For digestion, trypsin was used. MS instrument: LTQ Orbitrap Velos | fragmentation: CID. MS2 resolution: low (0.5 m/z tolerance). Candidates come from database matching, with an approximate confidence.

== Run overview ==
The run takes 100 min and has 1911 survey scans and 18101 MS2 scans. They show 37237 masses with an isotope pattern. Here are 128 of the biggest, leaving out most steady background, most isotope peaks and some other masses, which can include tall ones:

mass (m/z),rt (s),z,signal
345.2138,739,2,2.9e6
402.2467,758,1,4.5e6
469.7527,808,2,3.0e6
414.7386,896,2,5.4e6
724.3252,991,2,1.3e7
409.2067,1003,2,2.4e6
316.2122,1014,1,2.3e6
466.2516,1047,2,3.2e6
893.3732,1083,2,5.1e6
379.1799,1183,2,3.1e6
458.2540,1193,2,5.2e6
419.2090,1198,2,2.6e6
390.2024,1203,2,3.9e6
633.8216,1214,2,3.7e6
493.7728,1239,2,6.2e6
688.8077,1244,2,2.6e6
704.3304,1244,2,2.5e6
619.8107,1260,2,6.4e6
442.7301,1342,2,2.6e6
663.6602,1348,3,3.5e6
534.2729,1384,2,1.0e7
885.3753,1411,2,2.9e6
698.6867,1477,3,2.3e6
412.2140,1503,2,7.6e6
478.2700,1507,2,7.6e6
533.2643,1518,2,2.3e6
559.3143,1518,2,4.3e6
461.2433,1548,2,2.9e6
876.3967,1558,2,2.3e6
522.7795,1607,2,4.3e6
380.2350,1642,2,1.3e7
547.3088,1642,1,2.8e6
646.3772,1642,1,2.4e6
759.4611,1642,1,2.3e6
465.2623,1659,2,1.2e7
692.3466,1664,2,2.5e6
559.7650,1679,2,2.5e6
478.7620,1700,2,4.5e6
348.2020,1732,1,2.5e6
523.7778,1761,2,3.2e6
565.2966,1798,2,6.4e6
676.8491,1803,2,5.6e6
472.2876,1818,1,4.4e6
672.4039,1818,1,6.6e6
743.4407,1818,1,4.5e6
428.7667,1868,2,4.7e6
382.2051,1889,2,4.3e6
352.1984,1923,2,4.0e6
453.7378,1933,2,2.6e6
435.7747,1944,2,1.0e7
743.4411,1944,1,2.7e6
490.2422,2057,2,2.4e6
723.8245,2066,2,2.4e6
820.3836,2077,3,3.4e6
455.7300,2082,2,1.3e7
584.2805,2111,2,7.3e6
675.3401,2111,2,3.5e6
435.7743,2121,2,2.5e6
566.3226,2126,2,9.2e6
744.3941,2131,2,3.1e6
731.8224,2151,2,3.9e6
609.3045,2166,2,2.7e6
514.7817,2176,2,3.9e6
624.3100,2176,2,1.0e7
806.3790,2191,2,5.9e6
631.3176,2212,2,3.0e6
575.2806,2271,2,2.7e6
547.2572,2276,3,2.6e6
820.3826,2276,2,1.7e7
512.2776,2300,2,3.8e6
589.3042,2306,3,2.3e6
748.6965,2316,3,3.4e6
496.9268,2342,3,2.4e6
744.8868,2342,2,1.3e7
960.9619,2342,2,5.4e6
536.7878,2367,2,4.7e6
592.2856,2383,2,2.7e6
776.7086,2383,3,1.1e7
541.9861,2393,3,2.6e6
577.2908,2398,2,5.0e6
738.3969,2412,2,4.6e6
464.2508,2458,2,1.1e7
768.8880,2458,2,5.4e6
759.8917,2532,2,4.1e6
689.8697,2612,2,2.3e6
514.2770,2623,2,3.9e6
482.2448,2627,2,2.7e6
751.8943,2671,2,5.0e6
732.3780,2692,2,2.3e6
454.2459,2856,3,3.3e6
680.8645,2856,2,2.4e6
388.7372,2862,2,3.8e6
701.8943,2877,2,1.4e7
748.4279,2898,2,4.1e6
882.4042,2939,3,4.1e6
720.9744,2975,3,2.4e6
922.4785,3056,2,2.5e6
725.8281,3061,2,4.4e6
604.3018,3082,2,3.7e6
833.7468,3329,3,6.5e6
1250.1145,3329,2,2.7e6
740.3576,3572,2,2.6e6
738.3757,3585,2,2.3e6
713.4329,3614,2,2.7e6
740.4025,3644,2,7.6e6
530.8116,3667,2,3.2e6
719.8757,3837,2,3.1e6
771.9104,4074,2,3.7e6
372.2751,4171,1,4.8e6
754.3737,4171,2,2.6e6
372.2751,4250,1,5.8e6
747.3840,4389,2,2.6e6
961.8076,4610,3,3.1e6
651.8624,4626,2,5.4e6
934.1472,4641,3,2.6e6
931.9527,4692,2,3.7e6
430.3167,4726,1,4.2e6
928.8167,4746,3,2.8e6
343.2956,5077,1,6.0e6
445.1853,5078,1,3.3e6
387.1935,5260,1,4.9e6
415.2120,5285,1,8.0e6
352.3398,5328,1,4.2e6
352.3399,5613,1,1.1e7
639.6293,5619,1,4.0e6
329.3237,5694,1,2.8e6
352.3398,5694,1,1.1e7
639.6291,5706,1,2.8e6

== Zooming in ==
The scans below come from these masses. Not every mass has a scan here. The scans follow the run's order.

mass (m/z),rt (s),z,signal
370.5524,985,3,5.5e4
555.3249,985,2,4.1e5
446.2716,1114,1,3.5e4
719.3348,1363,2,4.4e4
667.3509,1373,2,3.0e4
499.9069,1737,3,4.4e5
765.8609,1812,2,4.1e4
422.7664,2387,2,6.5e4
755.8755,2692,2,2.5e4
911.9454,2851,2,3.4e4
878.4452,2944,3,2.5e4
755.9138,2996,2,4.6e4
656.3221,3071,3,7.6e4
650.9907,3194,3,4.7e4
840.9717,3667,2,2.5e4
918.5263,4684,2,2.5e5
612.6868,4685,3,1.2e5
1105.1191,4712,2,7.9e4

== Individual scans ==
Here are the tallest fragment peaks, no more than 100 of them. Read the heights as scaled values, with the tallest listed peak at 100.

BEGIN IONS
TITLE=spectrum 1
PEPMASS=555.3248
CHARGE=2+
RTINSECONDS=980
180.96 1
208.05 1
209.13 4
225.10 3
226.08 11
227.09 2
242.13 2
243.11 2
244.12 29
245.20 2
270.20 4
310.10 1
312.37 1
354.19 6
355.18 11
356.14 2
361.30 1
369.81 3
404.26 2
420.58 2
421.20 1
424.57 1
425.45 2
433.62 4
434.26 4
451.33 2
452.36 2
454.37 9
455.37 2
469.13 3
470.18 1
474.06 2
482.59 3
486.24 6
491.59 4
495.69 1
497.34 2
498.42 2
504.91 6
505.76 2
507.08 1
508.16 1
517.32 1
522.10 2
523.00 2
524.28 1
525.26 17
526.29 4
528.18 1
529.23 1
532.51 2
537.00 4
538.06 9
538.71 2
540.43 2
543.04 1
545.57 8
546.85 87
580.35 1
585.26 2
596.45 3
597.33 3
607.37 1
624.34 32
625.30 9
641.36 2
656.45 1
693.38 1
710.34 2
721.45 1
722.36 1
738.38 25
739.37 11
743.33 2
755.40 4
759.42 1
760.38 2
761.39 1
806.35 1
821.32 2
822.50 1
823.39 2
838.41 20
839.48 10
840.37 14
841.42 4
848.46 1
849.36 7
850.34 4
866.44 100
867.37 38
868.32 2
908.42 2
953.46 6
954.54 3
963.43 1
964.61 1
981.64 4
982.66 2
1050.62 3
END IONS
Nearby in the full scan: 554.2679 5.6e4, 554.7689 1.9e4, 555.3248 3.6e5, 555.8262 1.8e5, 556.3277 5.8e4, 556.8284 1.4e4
Ion assignments: 866.44 = b8, 867.37 = b8 13C, 624.34 = b6, 244.12 = y2, 738.38 = b7, 838.41 = a8, 525.26 = b5, 840.37 = y8, 355.18 = y3-NH3, 226.08 = y2-H2O, 739.37 = b7 13C, 454.37 = b4, 625.30 = b6 13C, 849.36 = b8-NH3, 953.46 = y9, 354.19 = y3-H2O, 486.24 = y4, 841.42 = y8 13C, 270.20 = b2, 850.34 = b8-NH3 13C, 526.29 = b5 13C, 469.13 = y4-NH3, 954.54 = y9 13C, 823.39 = y8-NH3, 356.14 = y3-NH3 13C, 585.26 = y5, 455.37 = b4 13C, 242.13 = a2, 470.18 = y4-NH3 13C
Candidates:
  RLPSAVNQPK (99%)

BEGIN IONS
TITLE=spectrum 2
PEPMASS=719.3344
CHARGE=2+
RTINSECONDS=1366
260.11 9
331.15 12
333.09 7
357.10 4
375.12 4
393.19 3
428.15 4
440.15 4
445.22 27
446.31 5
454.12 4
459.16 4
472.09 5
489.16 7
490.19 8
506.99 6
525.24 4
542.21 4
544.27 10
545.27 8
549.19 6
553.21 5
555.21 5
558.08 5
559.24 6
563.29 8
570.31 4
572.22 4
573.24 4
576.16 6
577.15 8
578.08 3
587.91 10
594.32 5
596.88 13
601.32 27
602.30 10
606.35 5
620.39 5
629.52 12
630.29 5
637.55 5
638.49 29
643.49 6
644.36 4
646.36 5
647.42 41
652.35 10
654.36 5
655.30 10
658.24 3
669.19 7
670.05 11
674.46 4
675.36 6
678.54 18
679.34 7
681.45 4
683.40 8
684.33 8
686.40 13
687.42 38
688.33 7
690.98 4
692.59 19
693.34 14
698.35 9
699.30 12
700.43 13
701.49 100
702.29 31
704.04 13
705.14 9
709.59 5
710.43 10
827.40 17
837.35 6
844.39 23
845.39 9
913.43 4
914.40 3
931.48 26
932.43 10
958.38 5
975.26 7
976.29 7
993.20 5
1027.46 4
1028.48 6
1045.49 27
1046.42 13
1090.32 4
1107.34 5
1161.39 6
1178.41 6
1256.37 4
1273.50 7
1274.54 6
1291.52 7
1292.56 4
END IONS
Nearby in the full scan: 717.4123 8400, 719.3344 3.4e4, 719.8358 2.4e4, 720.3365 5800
Ion assignments: 647.42 = y12++, 445.22 = y4, 601.32 = y6, 1045.49 = y10, 931.48 = y9, 844.39 = y8, 827.40 = y8-NH3, 596.88 = y11++, 1046.42 = y10 13C, 699.30 = y7-NH3, 331.15 = y3, 932.43 = y9 13C, 544.27 = y5, 710.43 = parent-H2O++, 602.30 = y6 13C, 587.91 = y11-H2O++, 845.39 = y8 13C, 260.11 = y2, 698.35 = y7-H2O, 490.19 = b5-NH3, 577.15 = b6-NH3, 1291.52 = b13, 976.29 = b10-NH3, 489.16 = b5-H2O, 975.26 = b10-H2O, 1273.50 = b13-H2O, 837.35 = b8, 1178.41 = b12, 576.16 = b6-H2O, 1161.39 = b12-NH3, 1028.48 = y10-NH3, 594.32 = b6, 446.31 = y4 13C, 1107.34 = b11, 1292.56 = b13 13C, 1090.32 = b11-NH3, 913.43 = y9-H2O, 375.12 = b4-H2O, 1027.46 = y10-H2O, 578.08 = b6-NH3 13C, 393.19 = b4
Candidates:
  GSTM(ox)NSQN(deam)GVNALK (98%)

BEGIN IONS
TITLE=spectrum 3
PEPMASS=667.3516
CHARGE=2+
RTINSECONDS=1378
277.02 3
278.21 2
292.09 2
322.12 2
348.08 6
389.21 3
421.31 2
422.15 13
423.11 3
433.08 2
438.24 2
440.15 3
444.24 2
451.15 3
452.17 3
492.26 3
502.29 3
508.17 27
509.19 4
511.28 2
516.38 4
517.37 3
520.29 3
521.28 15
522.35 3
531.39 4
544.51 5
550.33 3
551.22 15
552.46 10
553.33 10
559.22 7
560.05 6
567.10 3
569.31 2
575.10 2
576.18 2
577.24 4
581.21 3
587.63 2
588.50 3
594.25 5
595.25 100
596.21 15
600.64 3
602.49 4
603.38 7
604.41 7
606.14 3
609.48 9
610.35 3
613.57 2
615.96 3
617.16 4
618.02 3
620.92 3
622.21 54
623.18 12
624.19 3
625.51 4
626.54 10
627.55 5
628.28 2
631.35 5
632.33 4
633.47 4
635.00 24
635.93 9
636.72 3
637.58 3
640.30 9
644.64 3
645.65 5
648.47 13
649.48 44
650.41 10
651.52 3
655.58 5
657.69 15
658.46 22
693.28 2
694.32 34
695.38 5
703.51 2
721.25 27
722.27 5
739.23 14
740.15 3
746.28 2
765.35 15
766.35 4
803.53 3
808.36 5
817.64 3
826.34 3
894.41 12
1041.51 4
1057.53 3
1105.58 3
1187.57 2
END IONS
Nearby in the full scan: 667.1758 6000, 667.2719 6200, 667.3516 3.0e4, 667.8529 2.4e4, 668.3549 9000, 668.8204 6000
Ion assignments: no ion series assigned
Candidates: unknown

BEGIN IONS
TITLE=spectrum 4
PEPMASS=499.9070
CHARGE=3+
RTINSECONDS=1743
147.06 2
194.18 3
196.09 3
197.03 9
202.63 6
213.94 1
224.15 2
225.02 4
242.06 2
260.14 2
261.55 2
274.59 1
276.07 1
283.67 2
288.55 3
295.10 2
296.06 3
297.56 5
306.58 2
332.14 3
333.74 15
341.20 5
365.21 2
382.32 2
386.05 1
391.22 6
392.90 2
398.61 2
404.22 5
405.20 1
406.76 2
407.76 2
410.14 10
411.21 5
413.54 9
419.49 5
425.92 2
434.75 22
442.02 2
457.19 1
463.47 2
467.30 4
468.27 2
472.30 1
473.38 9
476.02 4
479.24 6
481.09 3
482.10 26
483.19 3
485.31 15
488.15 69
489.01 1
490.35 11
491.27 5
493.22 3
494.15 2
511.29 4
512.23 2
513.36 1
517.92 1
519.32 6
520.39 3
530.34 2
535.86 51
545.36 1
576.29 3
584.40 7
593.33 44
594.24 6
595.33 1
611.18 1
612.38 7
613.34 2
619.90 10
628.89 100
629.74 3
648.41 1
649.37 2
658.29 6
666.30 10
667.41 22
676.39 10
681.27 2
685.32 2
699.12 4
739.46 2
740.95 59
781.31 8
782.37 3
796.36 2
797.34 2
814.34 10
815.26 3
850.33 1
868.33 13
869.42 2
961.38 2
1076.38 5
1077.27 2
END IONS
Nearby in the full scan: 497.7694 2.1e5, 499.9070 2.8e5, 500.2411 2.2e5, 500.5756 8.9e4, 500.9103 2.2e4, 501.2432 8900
Ion assignments: no ion series assigned
Candidates: no confident match

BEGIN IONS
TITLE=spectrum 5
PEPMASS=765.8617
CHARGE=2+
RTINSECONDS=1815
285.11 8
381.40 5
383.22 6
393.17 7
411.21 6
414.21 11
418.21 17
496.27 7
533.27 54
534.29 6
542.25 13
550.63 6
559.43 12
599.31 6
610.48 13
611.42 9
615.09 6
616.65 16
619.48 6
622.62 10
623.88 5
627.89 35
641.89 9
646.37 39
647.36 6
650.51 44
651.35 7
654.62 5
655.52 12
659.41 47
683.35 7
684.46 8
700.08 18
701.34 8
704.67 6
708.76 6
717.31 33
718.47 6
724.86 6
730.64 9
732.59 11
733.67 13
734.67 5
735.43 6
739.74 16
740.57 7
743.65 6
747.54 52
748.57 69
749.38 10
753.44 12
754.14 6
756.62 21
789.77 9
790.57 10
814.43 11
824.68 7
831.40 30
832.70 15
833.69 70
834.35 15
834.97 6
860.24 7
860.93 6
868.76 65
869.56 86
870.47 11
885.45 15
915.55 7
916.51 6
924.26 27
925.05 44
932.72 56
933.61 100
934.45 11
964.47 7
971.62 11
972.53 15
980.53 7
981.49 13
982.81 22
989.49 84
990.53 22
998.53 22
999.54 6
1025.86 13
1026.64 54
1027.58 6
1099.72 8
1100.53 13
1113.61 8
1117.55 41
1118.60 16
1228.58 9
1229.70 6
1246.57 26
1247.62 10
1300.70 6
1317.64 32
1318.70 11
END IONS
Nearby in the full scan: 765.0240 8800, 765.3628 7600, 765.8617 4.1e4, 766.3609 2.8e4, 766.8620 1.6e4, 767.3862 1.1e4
Ion assignments: 989.49 = y9, 533.27 = y4, 659.41 = y12++, 1117.55 = y10, 646.37 = y5, 717.31 = y6, 1317.64 = y12, 831.40 = y7, 1246.57 = y11, 998.53 = b10, 990.53 = y9 13C, 418.21 = y3, 1118.60 = y10 13C, 885.45 = b9, 981.49 = b10-NH3, 1100.53 = y10-NH3, 542.25 = b5, 559.43 = y10++, 1318.70 = y12 13C, 414.21 = b4, 814.43 = b8, 1247.62 = y11 13C, 1228.58 = y11-H2O, 1113.61 = b11, 285.11 = b3, 980.53 = b10-H2O, 683.35 = b7-NH3, 999.54 = b10 13C, 647.36 = y5 13C, 718.47 = y6 13C, 599.31 = b6, 1300.70 = y12-NH3, 1229.70 = y11-H2O 13C, 534.29 = y4 13C, 623.88 = y11++
Candidates:
  NVAEQGTNALDNER (99%)

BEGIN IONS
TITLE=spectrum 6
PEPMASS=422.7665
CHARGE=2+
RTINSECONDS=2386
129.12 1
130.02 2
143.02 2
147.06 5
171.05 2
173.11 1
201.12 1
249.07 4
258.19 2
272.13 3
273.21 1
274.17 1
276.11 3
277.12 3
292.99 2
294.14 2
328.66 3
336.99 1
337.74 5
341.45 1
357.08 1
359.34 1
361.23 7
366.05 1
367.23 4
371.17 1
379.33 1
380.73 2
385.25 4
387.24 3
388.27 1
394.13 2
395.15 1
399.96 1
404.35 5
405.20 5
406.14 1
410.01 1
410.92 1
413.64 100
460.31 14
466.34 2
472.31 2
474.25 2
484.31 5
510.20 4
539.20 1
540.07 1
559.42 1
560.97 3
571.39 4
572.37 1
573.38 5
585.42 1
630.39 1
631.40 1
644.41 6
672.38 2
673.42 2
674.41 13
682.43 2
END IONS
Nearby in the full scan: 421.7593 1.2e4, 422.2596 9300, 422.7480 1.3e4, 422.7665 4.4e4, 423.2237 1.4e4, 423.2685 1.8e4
Ion assignments: 413.64 = parent-H2O++, 460.31 = y4, 674.41 = y6, 361.23 = y3, 337.74 = y6++, 573.38 = y5, 484.31 = b5, 571.39 = b6, 385.25 = b4, 367.23 = b4-H2O, 272.13 = b3, 171.05 = b2, 572.37 = b6 13C
Candidates:
  GLTLVSVR (90%)

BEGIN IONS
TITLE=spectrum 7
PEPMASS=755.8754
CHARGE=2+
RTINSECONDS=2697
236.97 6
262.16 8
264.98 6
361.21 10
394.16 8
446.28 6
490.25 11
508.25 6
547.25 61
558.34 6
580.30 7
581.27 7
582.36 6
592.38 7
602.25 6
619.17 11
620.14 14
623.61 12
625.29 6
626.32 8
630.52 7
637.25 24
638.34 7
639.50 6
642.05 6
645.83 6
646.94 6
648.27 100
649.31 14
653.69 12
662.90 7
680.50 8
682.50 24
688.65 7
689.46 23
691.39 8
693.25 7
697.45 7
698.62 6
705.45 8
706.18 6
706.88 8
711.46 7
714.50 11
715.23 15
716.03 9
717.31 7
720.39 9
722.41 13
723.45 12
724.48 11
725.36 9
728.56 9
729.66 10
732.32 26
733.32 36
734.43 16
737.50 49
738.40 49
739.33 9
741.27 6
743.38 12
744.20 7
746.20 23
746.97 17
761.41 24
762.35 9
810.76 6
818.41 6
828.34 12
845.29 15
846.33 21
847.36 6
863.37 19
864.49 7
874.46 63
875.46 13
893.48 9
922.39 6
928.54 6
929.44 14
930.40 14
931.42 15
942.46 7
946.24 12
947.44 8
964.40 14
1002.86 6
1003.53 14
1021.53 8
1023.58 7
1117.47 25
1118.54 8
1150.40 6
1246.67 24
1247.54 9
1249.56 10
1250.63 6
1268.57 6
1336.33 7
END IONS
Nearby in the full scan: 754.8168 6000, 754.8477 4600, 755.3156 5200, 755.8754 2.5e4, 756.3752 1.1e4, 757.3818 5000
Ion assignments: 648.27 = y6, 874.46 = y8, 547.25 = y5, 733.32 = b6-NH3, 732.32 = b6-H2O, 1117.47 = y10, 1246.67 = y11, 637.25 = b5, 761.41 = y7, 846.33 = b7-NH3, 863.37 = b7, 734.43 = b6-NH3 13C, 845.29 = b7-H2O, 1003.53 = y9, 649.31 = y6 13C, 964.40 = b8, 620.14 = b5-NH3, 875.46 = y8 13C, 743.38 = y7-H2O, 619.17 = b5-H2O, 490.25 = y4, 1249.56 = b11, 361.21 = y3, 762.35 = y7 13C, 1247.54 = y11 13C, 705.45 = y12++, 1021.53 = b9, 262.16 = y2, 1118.54 = y10 13C, 394.16 = b3, 638.34 = b5 13C, 744.20 = y7-H2O 13C, 864.49 = b7 13C, 1150.40 = b10, 508.25 = b4, 1250.63 = b11 13C, 264.98 = b2, 847.36 = b7-NH3 13C
Candidates:
  TYENEIITGEVSR (99%)

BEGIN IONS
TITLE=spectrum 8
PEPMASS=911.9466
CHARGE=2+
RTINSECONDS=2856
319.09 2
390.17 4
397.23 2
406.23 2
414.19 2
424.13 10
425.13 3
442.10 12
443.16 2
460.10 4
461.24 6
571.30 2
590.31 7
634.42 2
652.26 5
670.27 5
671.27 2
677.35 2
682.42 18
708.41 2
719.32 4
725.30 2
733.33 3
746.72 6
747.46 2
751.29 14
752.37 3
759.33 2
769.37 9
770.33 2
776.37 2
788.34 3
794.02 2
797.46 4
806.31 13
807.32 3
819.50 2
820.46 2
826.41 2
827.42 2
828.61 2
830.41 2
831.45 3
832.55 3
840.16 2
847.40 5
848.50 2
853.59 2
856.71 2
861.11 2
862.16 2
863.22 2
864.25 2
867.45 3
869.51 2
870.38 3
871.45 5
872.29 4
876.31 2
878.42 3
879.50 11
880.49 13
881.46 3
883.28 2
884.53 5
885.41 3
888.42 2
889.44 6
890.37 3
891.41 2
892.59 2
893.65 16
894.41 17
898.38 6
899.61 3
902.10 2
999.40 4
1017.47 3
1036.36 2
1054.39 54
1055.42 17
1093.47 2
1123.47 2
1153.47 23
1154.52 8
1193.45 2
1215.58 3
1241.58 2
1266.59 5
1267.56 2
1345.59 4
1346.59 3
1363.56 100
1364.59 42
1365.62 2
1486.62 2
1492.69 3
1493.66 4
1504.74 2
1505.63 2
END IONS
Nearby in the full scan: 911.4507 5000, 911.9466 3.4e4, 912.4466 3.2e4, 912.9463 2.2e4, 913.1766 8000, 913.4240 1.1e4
Ion assignments: 1363.56 = y13, 1054.39 = y10, 1364.59 = y13 13C, 1153.47 = y11, 682.42 = y13++, 1055.42 = y10 13C, 751.29 = b8-H2O, 806.31 = y8, 442.10 = b5-H2O, 769.37 = b8, 1154.52 = y11 13C, 590.31 = y6, 898.38 = b9-H2O, 461.24 = y5, 889.44 = y9-H2O, 1266.59 = y12, 652.26 = b7-H2O, 670.27 = b7, 719.32 = y7, 460.10 = b5, 390.17 = y4, 797.46 = y15++, 999.40 = b10-H2O, 807.32 = y8 13C, 1017.47 = b10, 1492.69 = y14, 1215.58 = b12-H2O, 770.33 = b8 13C, 319.09 = y3, 1486.62 = b15-H2O, 888.42 = a9, 1267.56 = y12 13C, 671.27 = b7 13C
Candidates:
  GTATEPIVFTSEEAAGSR (99%)

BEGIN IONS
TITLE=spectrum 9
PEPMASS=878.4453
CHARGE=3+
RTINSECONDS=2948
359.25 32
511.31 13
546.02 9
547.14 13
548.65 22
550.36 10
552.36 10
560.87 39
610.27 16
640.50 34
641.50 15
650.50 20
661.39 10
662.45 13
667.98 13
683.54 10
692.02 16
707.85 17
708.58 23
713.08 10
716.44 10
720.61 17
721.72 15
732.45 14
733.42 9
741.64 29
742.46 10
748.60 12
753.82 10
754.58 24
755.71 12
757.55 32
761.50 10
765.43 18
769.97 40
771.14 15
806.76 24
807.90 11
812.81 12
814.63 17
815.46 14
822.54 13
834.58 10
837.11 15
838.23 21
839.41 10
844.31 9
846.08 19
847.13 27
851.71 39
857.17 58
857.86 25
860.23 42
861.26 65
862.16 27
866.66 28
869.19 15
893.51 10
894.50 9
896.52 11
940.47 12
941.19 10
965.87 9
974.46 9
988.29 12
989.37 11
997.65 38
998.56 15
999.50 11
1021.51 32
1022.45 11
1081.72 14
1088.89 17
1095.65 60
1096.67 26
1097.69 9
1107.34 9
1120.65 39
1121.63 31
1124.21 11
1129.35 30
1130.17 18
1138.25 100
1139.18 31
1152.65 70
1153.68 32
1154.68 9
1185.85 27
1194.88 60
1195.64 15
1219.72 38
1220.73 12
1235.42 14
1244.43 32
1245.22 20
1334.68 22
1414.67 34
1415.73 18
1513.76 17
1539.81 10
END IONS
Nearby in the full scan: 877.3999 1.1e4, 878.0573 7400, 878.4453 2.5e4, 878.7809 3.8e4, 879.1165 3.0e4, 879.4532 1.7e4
Ion assignments: 1138.25 = b22++, 1152.65 = y11, 1194.88 = b23++, 1095.65 = y10, 769.97 = b15++, 1120.65 = b11, 560.87 = b11++, 1219.72 = b12, 997.65 = b19++, 1414.67 = y13, 640.50 = y6, 1153.68 = y11 13C, 1021.51 = b10, 359.25 = y3, 1244.43 = b24++, 757.55 = y14++, 1121.63 = b11 13C, 741.64 = b14++, 1096.67 = y10 13C, 754.58 = y7, 1334.68 = b13, 650.50 = y12++, 1415.73 = y13 13C, 765.43 = b7, 707.85 = y13++, 1513.76 = y14, 610.27 = b12++, 998.56 = y9, 641.50 = y6 13C, 1081.72 = b21++, 822.54 = b8, 511.31 = b10++, 667.98 = b13++, 1220.73 = b12 13C, 755.71 = y7 13C, 940.47 = b18++, 1022.45 = b10 13C, 999.50 = y9 13C, 550.36 = b5, 893.51 = b9, 1107.34 = y21++
Candidates:
  GLLHESQGAQVVDM(ox)GPDENPAIIVK (99%)

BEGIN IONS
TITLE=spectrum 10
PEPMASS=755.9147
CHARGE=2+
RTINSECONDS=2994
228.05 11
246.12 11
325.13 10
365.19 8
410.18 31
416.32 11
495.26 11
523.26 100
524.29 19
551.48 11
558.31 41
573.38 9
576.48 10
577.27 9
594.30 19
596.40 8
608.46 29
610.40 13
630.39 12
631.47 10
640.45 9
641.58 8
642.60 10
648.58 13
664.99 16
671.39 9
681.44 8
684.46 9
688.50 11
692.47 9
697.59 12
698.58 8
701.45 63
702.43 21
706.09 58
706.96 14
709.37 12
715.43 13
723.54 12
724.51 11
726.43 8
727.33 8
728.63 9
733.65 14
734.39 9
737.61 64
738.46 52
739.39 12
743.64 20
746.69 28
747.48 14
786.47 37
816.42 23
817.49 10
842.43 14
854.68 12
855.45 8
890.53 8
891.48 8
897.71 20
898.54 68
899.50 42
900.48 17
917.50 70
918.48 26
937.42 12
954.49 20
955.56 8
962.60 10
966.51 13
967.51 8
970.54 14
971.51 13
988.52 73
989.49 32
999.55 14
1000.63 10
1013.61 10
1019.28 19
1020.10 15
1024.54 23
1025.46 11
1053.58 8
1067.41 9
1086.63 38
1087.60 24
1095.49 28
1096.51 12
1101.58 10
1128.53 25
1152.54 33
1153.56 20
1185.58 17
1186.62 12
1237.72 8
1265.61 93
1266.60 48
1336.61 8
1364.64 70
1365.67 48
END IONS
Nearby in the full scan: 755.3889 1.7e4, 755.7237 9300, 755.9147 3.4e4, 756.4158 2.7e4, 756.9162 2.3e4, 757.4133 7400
Ion assignments: 523.26 = b5, 1265.61 = b12, 988.52 = y9, 1364.64 = b13, 917.50 = y8, 701.45 = y6, 1365.67 = b13 13C, 1266.60 = b12 13C, 1152.54 = b11, 989.49 = y9 13C, 410.18 = b4, 608.46 = y11++, 1095.49 = b10, 918.48 = y8 13C, 816.42 = y7, 702.43 = y6 13C, 1153.56 = b11 13C, 524.29 = b5 13C, 594.30 = b6, 664.99 = y12++, 970.54 = y9-H2O, 966.51 = b9, 1096.51 = b10 13C, 416.32 = y4, 495.26 = a5, 246.12 = y2, 551.48 = y10++, 1101.58 = y10, 817.49 = y7 13C, 967.51 = b9 13C
Candidates:
  (pyro)-QALNLATDREGIVK (99%)

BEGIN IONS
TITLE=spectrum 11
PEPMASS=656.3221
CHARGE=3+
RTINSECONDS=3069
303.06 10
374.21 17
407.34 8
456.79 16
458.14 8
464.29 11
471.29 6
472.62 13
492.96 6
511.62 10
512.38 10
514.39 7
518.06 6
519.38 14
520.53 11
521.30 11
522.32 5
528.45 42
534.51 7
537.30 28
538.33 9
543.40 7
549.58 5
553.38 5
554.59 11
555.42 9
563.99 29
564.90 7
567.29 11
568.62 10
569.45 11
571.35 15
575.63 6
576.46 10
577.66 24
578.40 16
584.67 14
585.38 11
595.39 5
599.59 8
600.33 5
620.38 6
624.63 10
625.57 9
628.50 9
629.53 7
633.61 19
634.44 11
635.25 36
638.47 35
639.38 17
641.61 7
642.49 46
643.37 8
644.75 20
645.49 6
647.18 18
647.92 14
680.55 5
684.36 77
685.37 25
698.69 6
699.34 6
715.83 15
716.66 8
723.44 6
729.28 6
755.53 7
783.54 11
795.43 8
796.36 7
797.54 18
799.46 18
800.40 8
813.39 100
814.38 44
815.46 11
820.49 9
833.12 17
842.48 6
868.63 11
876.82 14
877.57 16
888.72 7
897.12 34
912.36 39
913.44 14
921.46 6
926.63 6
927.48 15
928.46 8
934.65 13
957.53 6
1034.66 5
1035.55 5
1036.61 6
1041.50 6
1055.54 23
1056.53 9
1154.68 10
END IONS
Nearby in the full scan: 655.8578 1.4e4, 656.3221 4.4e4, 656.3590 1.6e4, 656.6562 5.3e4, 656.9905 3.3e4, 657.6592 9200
Ion assignments: 813.39 = y6, 684.36 = y5 or b6, 642.49 = y10++ or b11++, 814.38 = y6 13C, 528.45 = b9++, 912.36 = y7, 897.12 = b15++, 537.30 = y4, 1055.54 = b9, 799.46 = b7, 797.54 = b13++, 833.12 = b14++, 374.21 = y3, 456.79 = y7++, 927.48 = b8, 715.83 = b12++, 571.35 = b5, 913.44 = y7 13C, 934.65 = y15++, 464.29 = b8++, 1154.68 = b10, 303.06 = y2, 538.33 = y4 13C, 1056.53 = b9 13C, 458.14 = b4, 800.40 = b7 13C, 928.46 = b8 13C, 407.34 = y6++, 795.43 = y6-H2O, 755.53 = y12++, 553.38 = b5-H2O
Candidates:
  VDDKILDQQVEM(ox)YAQR (99%)

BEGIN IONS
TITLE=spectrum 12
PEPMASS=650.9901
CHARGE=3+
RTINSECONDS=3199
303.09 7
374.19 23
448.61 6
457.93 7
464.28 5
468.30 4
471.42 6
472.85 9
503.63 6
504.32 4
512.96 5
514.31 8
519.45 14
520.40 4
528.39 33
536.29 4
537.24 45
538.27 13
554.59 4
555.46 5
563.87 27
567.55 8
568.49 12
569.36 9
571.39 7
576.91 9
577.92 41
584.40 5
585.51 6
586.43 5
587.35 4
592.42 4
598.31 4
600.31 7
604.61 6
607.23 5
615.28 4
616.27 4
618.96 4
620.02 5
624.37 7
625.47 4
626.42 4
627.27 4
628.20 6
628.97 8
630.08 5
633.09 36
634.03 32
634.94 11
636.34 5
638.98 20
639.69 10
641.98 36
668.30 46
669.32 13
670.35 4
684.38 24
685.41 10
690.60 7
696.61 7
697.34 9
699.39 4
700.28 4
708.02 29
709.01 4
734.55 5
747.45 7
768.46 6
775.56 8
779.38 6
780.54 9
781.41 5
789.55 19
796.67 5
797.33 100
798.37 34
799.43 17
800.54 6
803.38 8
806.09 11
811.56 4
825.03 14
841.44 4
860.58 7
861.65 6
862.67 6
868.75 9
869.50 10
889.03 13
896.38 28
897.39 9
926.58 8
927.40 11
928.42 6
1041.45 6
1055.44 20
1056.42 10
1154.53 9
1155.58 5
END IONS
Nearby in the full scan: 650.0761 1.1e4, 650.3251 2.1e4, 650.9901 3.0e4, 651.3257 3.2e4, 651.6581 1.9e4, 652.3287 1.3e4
Against scan 11, the neutral mass is about 16.00 Da lighter. The peaks in common include that scan's b8, b8++, b9, b9++, b10, y2, y3 and y4. Moved by the same mass, divided by the ion's charge: that scan's b12++ to 708.02, b13++ to 789.55, b14++ to 825.03, b15++ to 889.03, y6 to 797.33.
Ion assignments: 797.33 = y6, 668.30 = y5, 537.24 = y4, 577.92 = b10++, 798.37 = y6 13C, 528.39 = b9++, 708.02 = b12++, 896.38 = y7, 684.38 = b6, 374.19 = y3, 1055.44 = b9, 789.55 = b13++, 825.03 = b14++, 519.45 = b9-H2O++, 669.32 = y5 13C, 889.03 = b15++, 538.27 = y4 13C, 927.40 = b8, 1056.42 = b9 13C, 685.41 = b6 13C, 780.54 = b13-H2O++, 897.39 = y7 13C, 1154.53 = b10, 576.91 = y9++, 926.58 = y15++, 747.45 = y12++, 571.39 = b5, 303.09 = y2, 928.42 = b8 13C, 1155.58 = b10 13C, 464.28 = b8++, 811.56 = y13++
Candidates:
  VDDKILDQQVEMYAQR (99%)

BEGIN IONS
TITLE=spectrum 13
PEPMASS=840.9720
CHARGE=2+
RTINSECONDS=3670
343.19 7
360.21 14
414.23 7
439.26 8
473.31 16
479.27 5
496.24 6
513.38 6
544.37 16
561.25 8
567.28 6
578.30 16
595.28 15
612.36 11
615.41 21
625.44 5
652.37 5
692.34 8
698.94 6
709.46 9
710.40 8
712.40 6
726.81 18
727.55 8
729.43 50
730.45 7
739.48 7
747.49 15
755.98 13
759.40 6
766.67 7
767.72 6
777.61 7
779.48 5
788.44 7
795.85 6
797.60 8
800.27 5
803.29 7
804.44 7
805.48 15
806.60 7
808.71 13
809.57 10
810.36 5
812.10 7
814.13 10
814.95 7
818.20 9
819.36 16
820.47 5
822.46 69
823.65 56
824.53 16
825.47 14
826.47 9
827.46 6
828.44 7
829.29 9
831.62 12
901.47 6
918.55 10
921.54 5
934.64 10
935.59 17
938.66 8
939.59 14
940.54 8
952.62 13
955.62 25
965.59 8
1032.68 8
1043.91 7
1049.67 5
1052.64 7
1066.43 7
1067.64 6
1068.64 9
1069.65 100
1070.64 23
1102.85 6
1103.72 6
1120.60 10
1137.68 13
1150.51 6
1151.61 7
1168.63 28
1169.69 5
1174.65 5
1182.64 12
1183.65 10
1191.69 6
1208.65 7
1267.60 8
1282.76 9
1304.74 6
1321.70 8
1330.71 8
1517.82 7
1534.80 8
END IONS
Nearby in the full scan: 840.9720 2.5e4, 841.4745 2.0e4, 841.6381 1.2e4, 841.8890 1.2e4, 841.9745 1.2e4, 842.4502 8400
Ion assignments: 1069.65 = y10, 822.46 = b8-NH3, 729.43 = y7, 1168.63 = y11, 955.62 = y9, 1070.64 = y10 13C, 615.41 = y6, 935.59 = b9-NH3, 544.37 = y5, 473.31 = y4, 595.28 = b6-NH3, 360.21 = y3, 755.98 = y14++, 952.62 = b9, 1137.68 = b11, 612.36 = b6, 1120.60 = b11-NH3, 709.46 = b7-NH3, 1282.76 = y12, 1321.70 = b13, 1534.80 = b15, 1208.65 = b12, 1052.64 = y10-NH3, 1151.61 = y11-NH3, 730.45 = y7 13C, 343.19 = y3-NH3, 1517.82 = b15-NH3, 496.24 = b5-NH3, 1191.69 = b12-NH3, 513.38 = b5, 698.94 = y13++, 712.40 = y7-NH3, 1304.74 = b13-NH3, 1169.69 = y11 13C
Candidates:
  GLNNNVNLLNAALNVK (99%)

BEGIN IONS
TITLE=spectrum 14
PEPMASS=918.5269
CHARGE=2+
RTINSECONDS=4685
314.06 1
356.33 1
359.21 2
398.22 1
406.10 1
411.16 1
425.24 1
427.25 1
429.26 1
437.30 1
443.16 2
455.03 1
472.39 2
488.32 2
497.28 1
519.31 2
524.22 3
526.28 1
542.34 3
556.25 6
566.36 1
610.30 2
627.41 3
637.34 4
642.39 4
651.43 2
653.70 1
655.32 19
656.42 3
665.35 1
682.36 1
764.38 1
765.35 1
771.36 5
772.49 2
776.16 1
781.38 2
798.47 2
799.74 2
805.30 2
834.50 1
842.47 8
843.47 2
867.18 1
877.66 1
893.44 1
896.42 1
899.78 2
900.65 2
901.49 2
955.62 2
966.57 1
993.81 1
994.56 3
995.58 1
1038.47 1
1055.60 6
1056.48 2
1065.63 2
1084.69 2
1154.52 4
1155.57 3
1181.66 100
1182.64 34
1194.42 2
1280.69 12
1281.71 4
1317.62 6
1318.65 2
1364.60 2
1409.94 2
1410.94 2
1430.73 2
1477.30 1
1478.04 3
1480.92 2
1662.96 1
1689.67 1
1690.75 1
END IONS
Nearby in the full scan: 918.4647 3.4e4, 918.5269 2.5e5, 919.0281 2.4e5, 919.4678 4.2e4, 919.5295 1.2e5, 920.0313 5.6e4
Ion assignments: 1181.66 = y11, 1182.64 = y11 13C, 655.32 = b6, 1280.69 = y12, 842.47 = y8, 556.25 = b5, 771.36 = y7, 1281.71 = y12 13C, 642.39 = y6, 637.34 = b6-H2O, 656.42 = b6 13C, 994.56 = b9, 627.41 = a6, 843.47 = y8 13C, 955.62 = y9, 1065.63 = b10, 1084.69 = y10, 772.49 = y7 13C, 995.58 = b9 13C
Candidates:
  LLEAEVPEIAEGLIAIR (99%)

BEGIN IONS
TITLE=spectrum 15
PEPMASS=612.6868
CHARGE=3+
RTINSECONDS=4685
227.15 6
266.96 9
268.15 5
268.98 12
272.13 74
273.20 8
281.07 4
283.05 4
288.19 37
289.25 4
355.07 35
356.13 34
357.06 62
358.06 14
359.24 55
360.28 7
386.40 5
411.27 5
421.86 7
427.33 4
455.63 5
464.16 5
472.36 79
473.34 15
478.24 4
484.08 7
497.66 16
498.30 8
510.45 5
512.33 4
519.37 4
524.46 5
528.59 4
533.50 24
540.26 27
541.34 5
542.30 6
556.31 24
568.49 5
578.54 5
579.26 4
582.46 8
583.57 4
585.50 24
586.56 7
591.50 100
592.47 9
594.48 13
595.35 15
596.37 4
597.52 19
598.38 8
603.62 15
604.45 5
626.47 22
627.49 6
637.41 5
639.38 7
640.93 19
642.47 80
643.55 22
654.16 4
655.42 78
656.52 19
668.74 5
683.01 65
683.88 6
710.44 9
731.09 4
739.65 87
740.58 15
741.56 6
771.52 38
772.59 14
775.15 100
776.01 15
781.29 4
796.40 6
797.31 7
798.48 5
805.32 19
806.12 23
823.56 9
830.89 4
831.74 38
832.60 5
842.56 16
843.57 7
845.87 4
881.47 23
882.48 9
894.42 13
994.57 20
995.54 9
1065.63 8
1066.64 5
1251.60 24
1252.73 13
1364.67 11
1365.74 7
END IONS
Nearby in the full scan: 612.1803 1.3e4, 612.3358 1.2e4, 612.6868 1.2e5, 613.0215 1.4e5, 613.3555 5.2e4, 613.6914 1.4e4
Same neutral mass as scan 14, at another charge and at about the same time. Recurring here: scan 14's b5, b6, b9, b10, y6, y7 and y8.
Ion assignments: 775.15 = b15++, 591.50 = y11++, 739.65 = b14++, 642.47 = y6, 472.36 = y4, 655.42 = b6, 683.01 = b13++, 359.24 = y3, 771.52 = y7, 831.74 = b16++, 288.19 = y2, 585.50 = y5, 1251.60 = b12, 533.50 = b10++, 556.31 = b5, 881.47 = b8, 643.55 = y6 13C, 626.47 = b12++, 994.57 = b9, 656.52 = b6 13C, 805.32 = y15++, 640.93 = y12++, 842.56 = y8, 497.66 = b9++, 473.34 = y4 13C, 772.59 = y7 13C, 1252.73 = b12 13C, 1364.67 = b13, 995.54 = b9 13C, 882.48 = b8 13C, 1065.63 = b10, 360.28 = y3 13C, 1365.74 = b13 13C, 843.57 = y8 13C, 421.86 = y8++, 586.56 = y5 13C, 227.15 = b2, 568.49 = y5-NH3, 637.41 = b6-H2O, 386.40 = y7++, 478.24 = y9++, 427.33 = b4
Candidates:
  LLEAEVPEIAEGLIAIR (99%)

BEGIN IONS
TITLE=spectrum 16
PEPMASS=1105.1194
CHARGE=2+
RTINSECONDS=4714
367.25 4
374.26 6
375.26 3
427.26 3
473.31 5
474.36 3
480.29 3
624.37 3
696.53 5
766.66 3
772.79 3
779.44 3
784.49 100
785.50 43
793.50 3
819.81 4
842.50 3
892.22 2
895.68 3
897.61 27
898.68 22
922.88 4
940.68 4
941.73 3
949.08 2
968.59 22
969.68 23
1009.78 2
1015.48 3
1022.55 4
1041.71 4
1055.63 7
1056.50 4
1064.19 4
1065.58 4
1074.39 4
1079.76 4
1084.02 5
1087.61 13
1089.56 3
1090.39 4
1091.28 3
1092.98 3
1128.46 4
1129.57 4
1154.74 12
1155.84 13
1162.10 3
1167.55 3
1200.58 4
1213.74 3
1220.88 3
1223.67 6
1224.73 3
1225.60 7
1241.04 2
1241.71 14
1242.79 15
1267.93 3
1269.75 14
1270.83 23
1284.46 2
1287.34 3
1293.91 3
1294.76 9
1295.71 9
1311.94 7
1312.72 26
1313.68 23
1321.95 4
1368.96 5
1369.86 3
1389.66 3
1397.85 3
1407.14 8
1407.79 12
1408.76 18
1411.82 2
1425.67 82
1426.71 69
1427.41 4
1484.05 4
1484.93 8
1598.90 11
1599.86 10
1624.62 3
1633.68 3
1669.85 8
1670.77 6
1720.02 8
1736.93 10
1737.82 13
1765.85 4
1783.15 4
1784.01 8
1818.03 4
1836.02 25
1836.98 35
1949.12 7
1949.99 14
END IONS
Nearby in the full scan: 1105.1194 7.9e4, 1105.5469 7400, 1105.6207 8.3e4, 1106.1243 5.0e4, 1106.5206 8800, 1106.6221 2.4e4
Ion assignments: 784.49 = y7, 1425.67 = b14, 1426.71 = b14 13C, 785.50 = y7 13C, 1836.98 = b18 13C, 897.61 = y8, 1312.72 = b13, 1836.02 = b18, 1313.68 = b13 13C, 968.59 = y9, 1408.76 = b14-NH3, 1241.71 = b12, 1269.75 = y12, 1737.82 = b17 13C, 1154.74 = y11, 1407.79 = b14-H2O, 1598.90 = y15, 1736.93 = b17, 1599.86 = y15 13C, 1294.76 = b13-H2O, 1295.71 = b13-H2O 13C, 1669.85 = y16, 1055.63 = b10, 1949.12 = b19, 1223.67 = b12-H2O, 1670.77 = y16 13C, 374.26 = y3, 473.31 = y4, 940.68 = b9, 1056.50 = b10 13C, 1818.03 = b18-H2O, 1079.76 = y10-H2O, 1765.85 = y17-NH3, 427.26 = b4, 1224.73 = b12-H2O 13C, 941.73 = b9 13C
Candidates:
  SLLIIADDVDGEALPTLVLNK (99%)

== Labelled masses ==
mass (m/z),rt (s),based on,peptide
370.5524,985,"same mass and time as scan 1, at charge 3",RLPSAVNQPK
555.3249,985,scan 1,RLPSAVNQPK
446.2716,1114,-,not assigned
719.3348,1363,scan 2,GSTM(ox)NSQN(deam)GVNALK
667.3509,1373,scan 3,not assigned
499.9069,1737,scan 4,not assigned
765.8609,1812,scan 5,NVAEQGTNALDNER
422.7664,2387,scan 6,GLTLVSVR
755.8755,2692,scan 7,TYENEIITGEVSR
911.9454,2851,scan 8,GTATEPIVFTSEEAAGSR
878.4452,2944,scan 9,GLLHESQGAQVVDM(ox)GPDENPAIIVK
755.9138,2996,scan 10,(pyro)-QALNLATDREGIVK
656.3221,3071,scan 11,VDDKILDQQVEM(ox)YAQR
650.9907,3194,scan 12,VDDKILDQQVEMYAQR
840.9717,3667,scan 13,GLNNNVNLLNAALNVK
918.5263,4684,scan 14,LLEAEVPEIAEGLIAIR
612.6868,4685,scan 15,LLEAEVPEIAEGLIAIR
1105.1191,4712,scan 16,SLLIIADDVDGEALPTLVLNK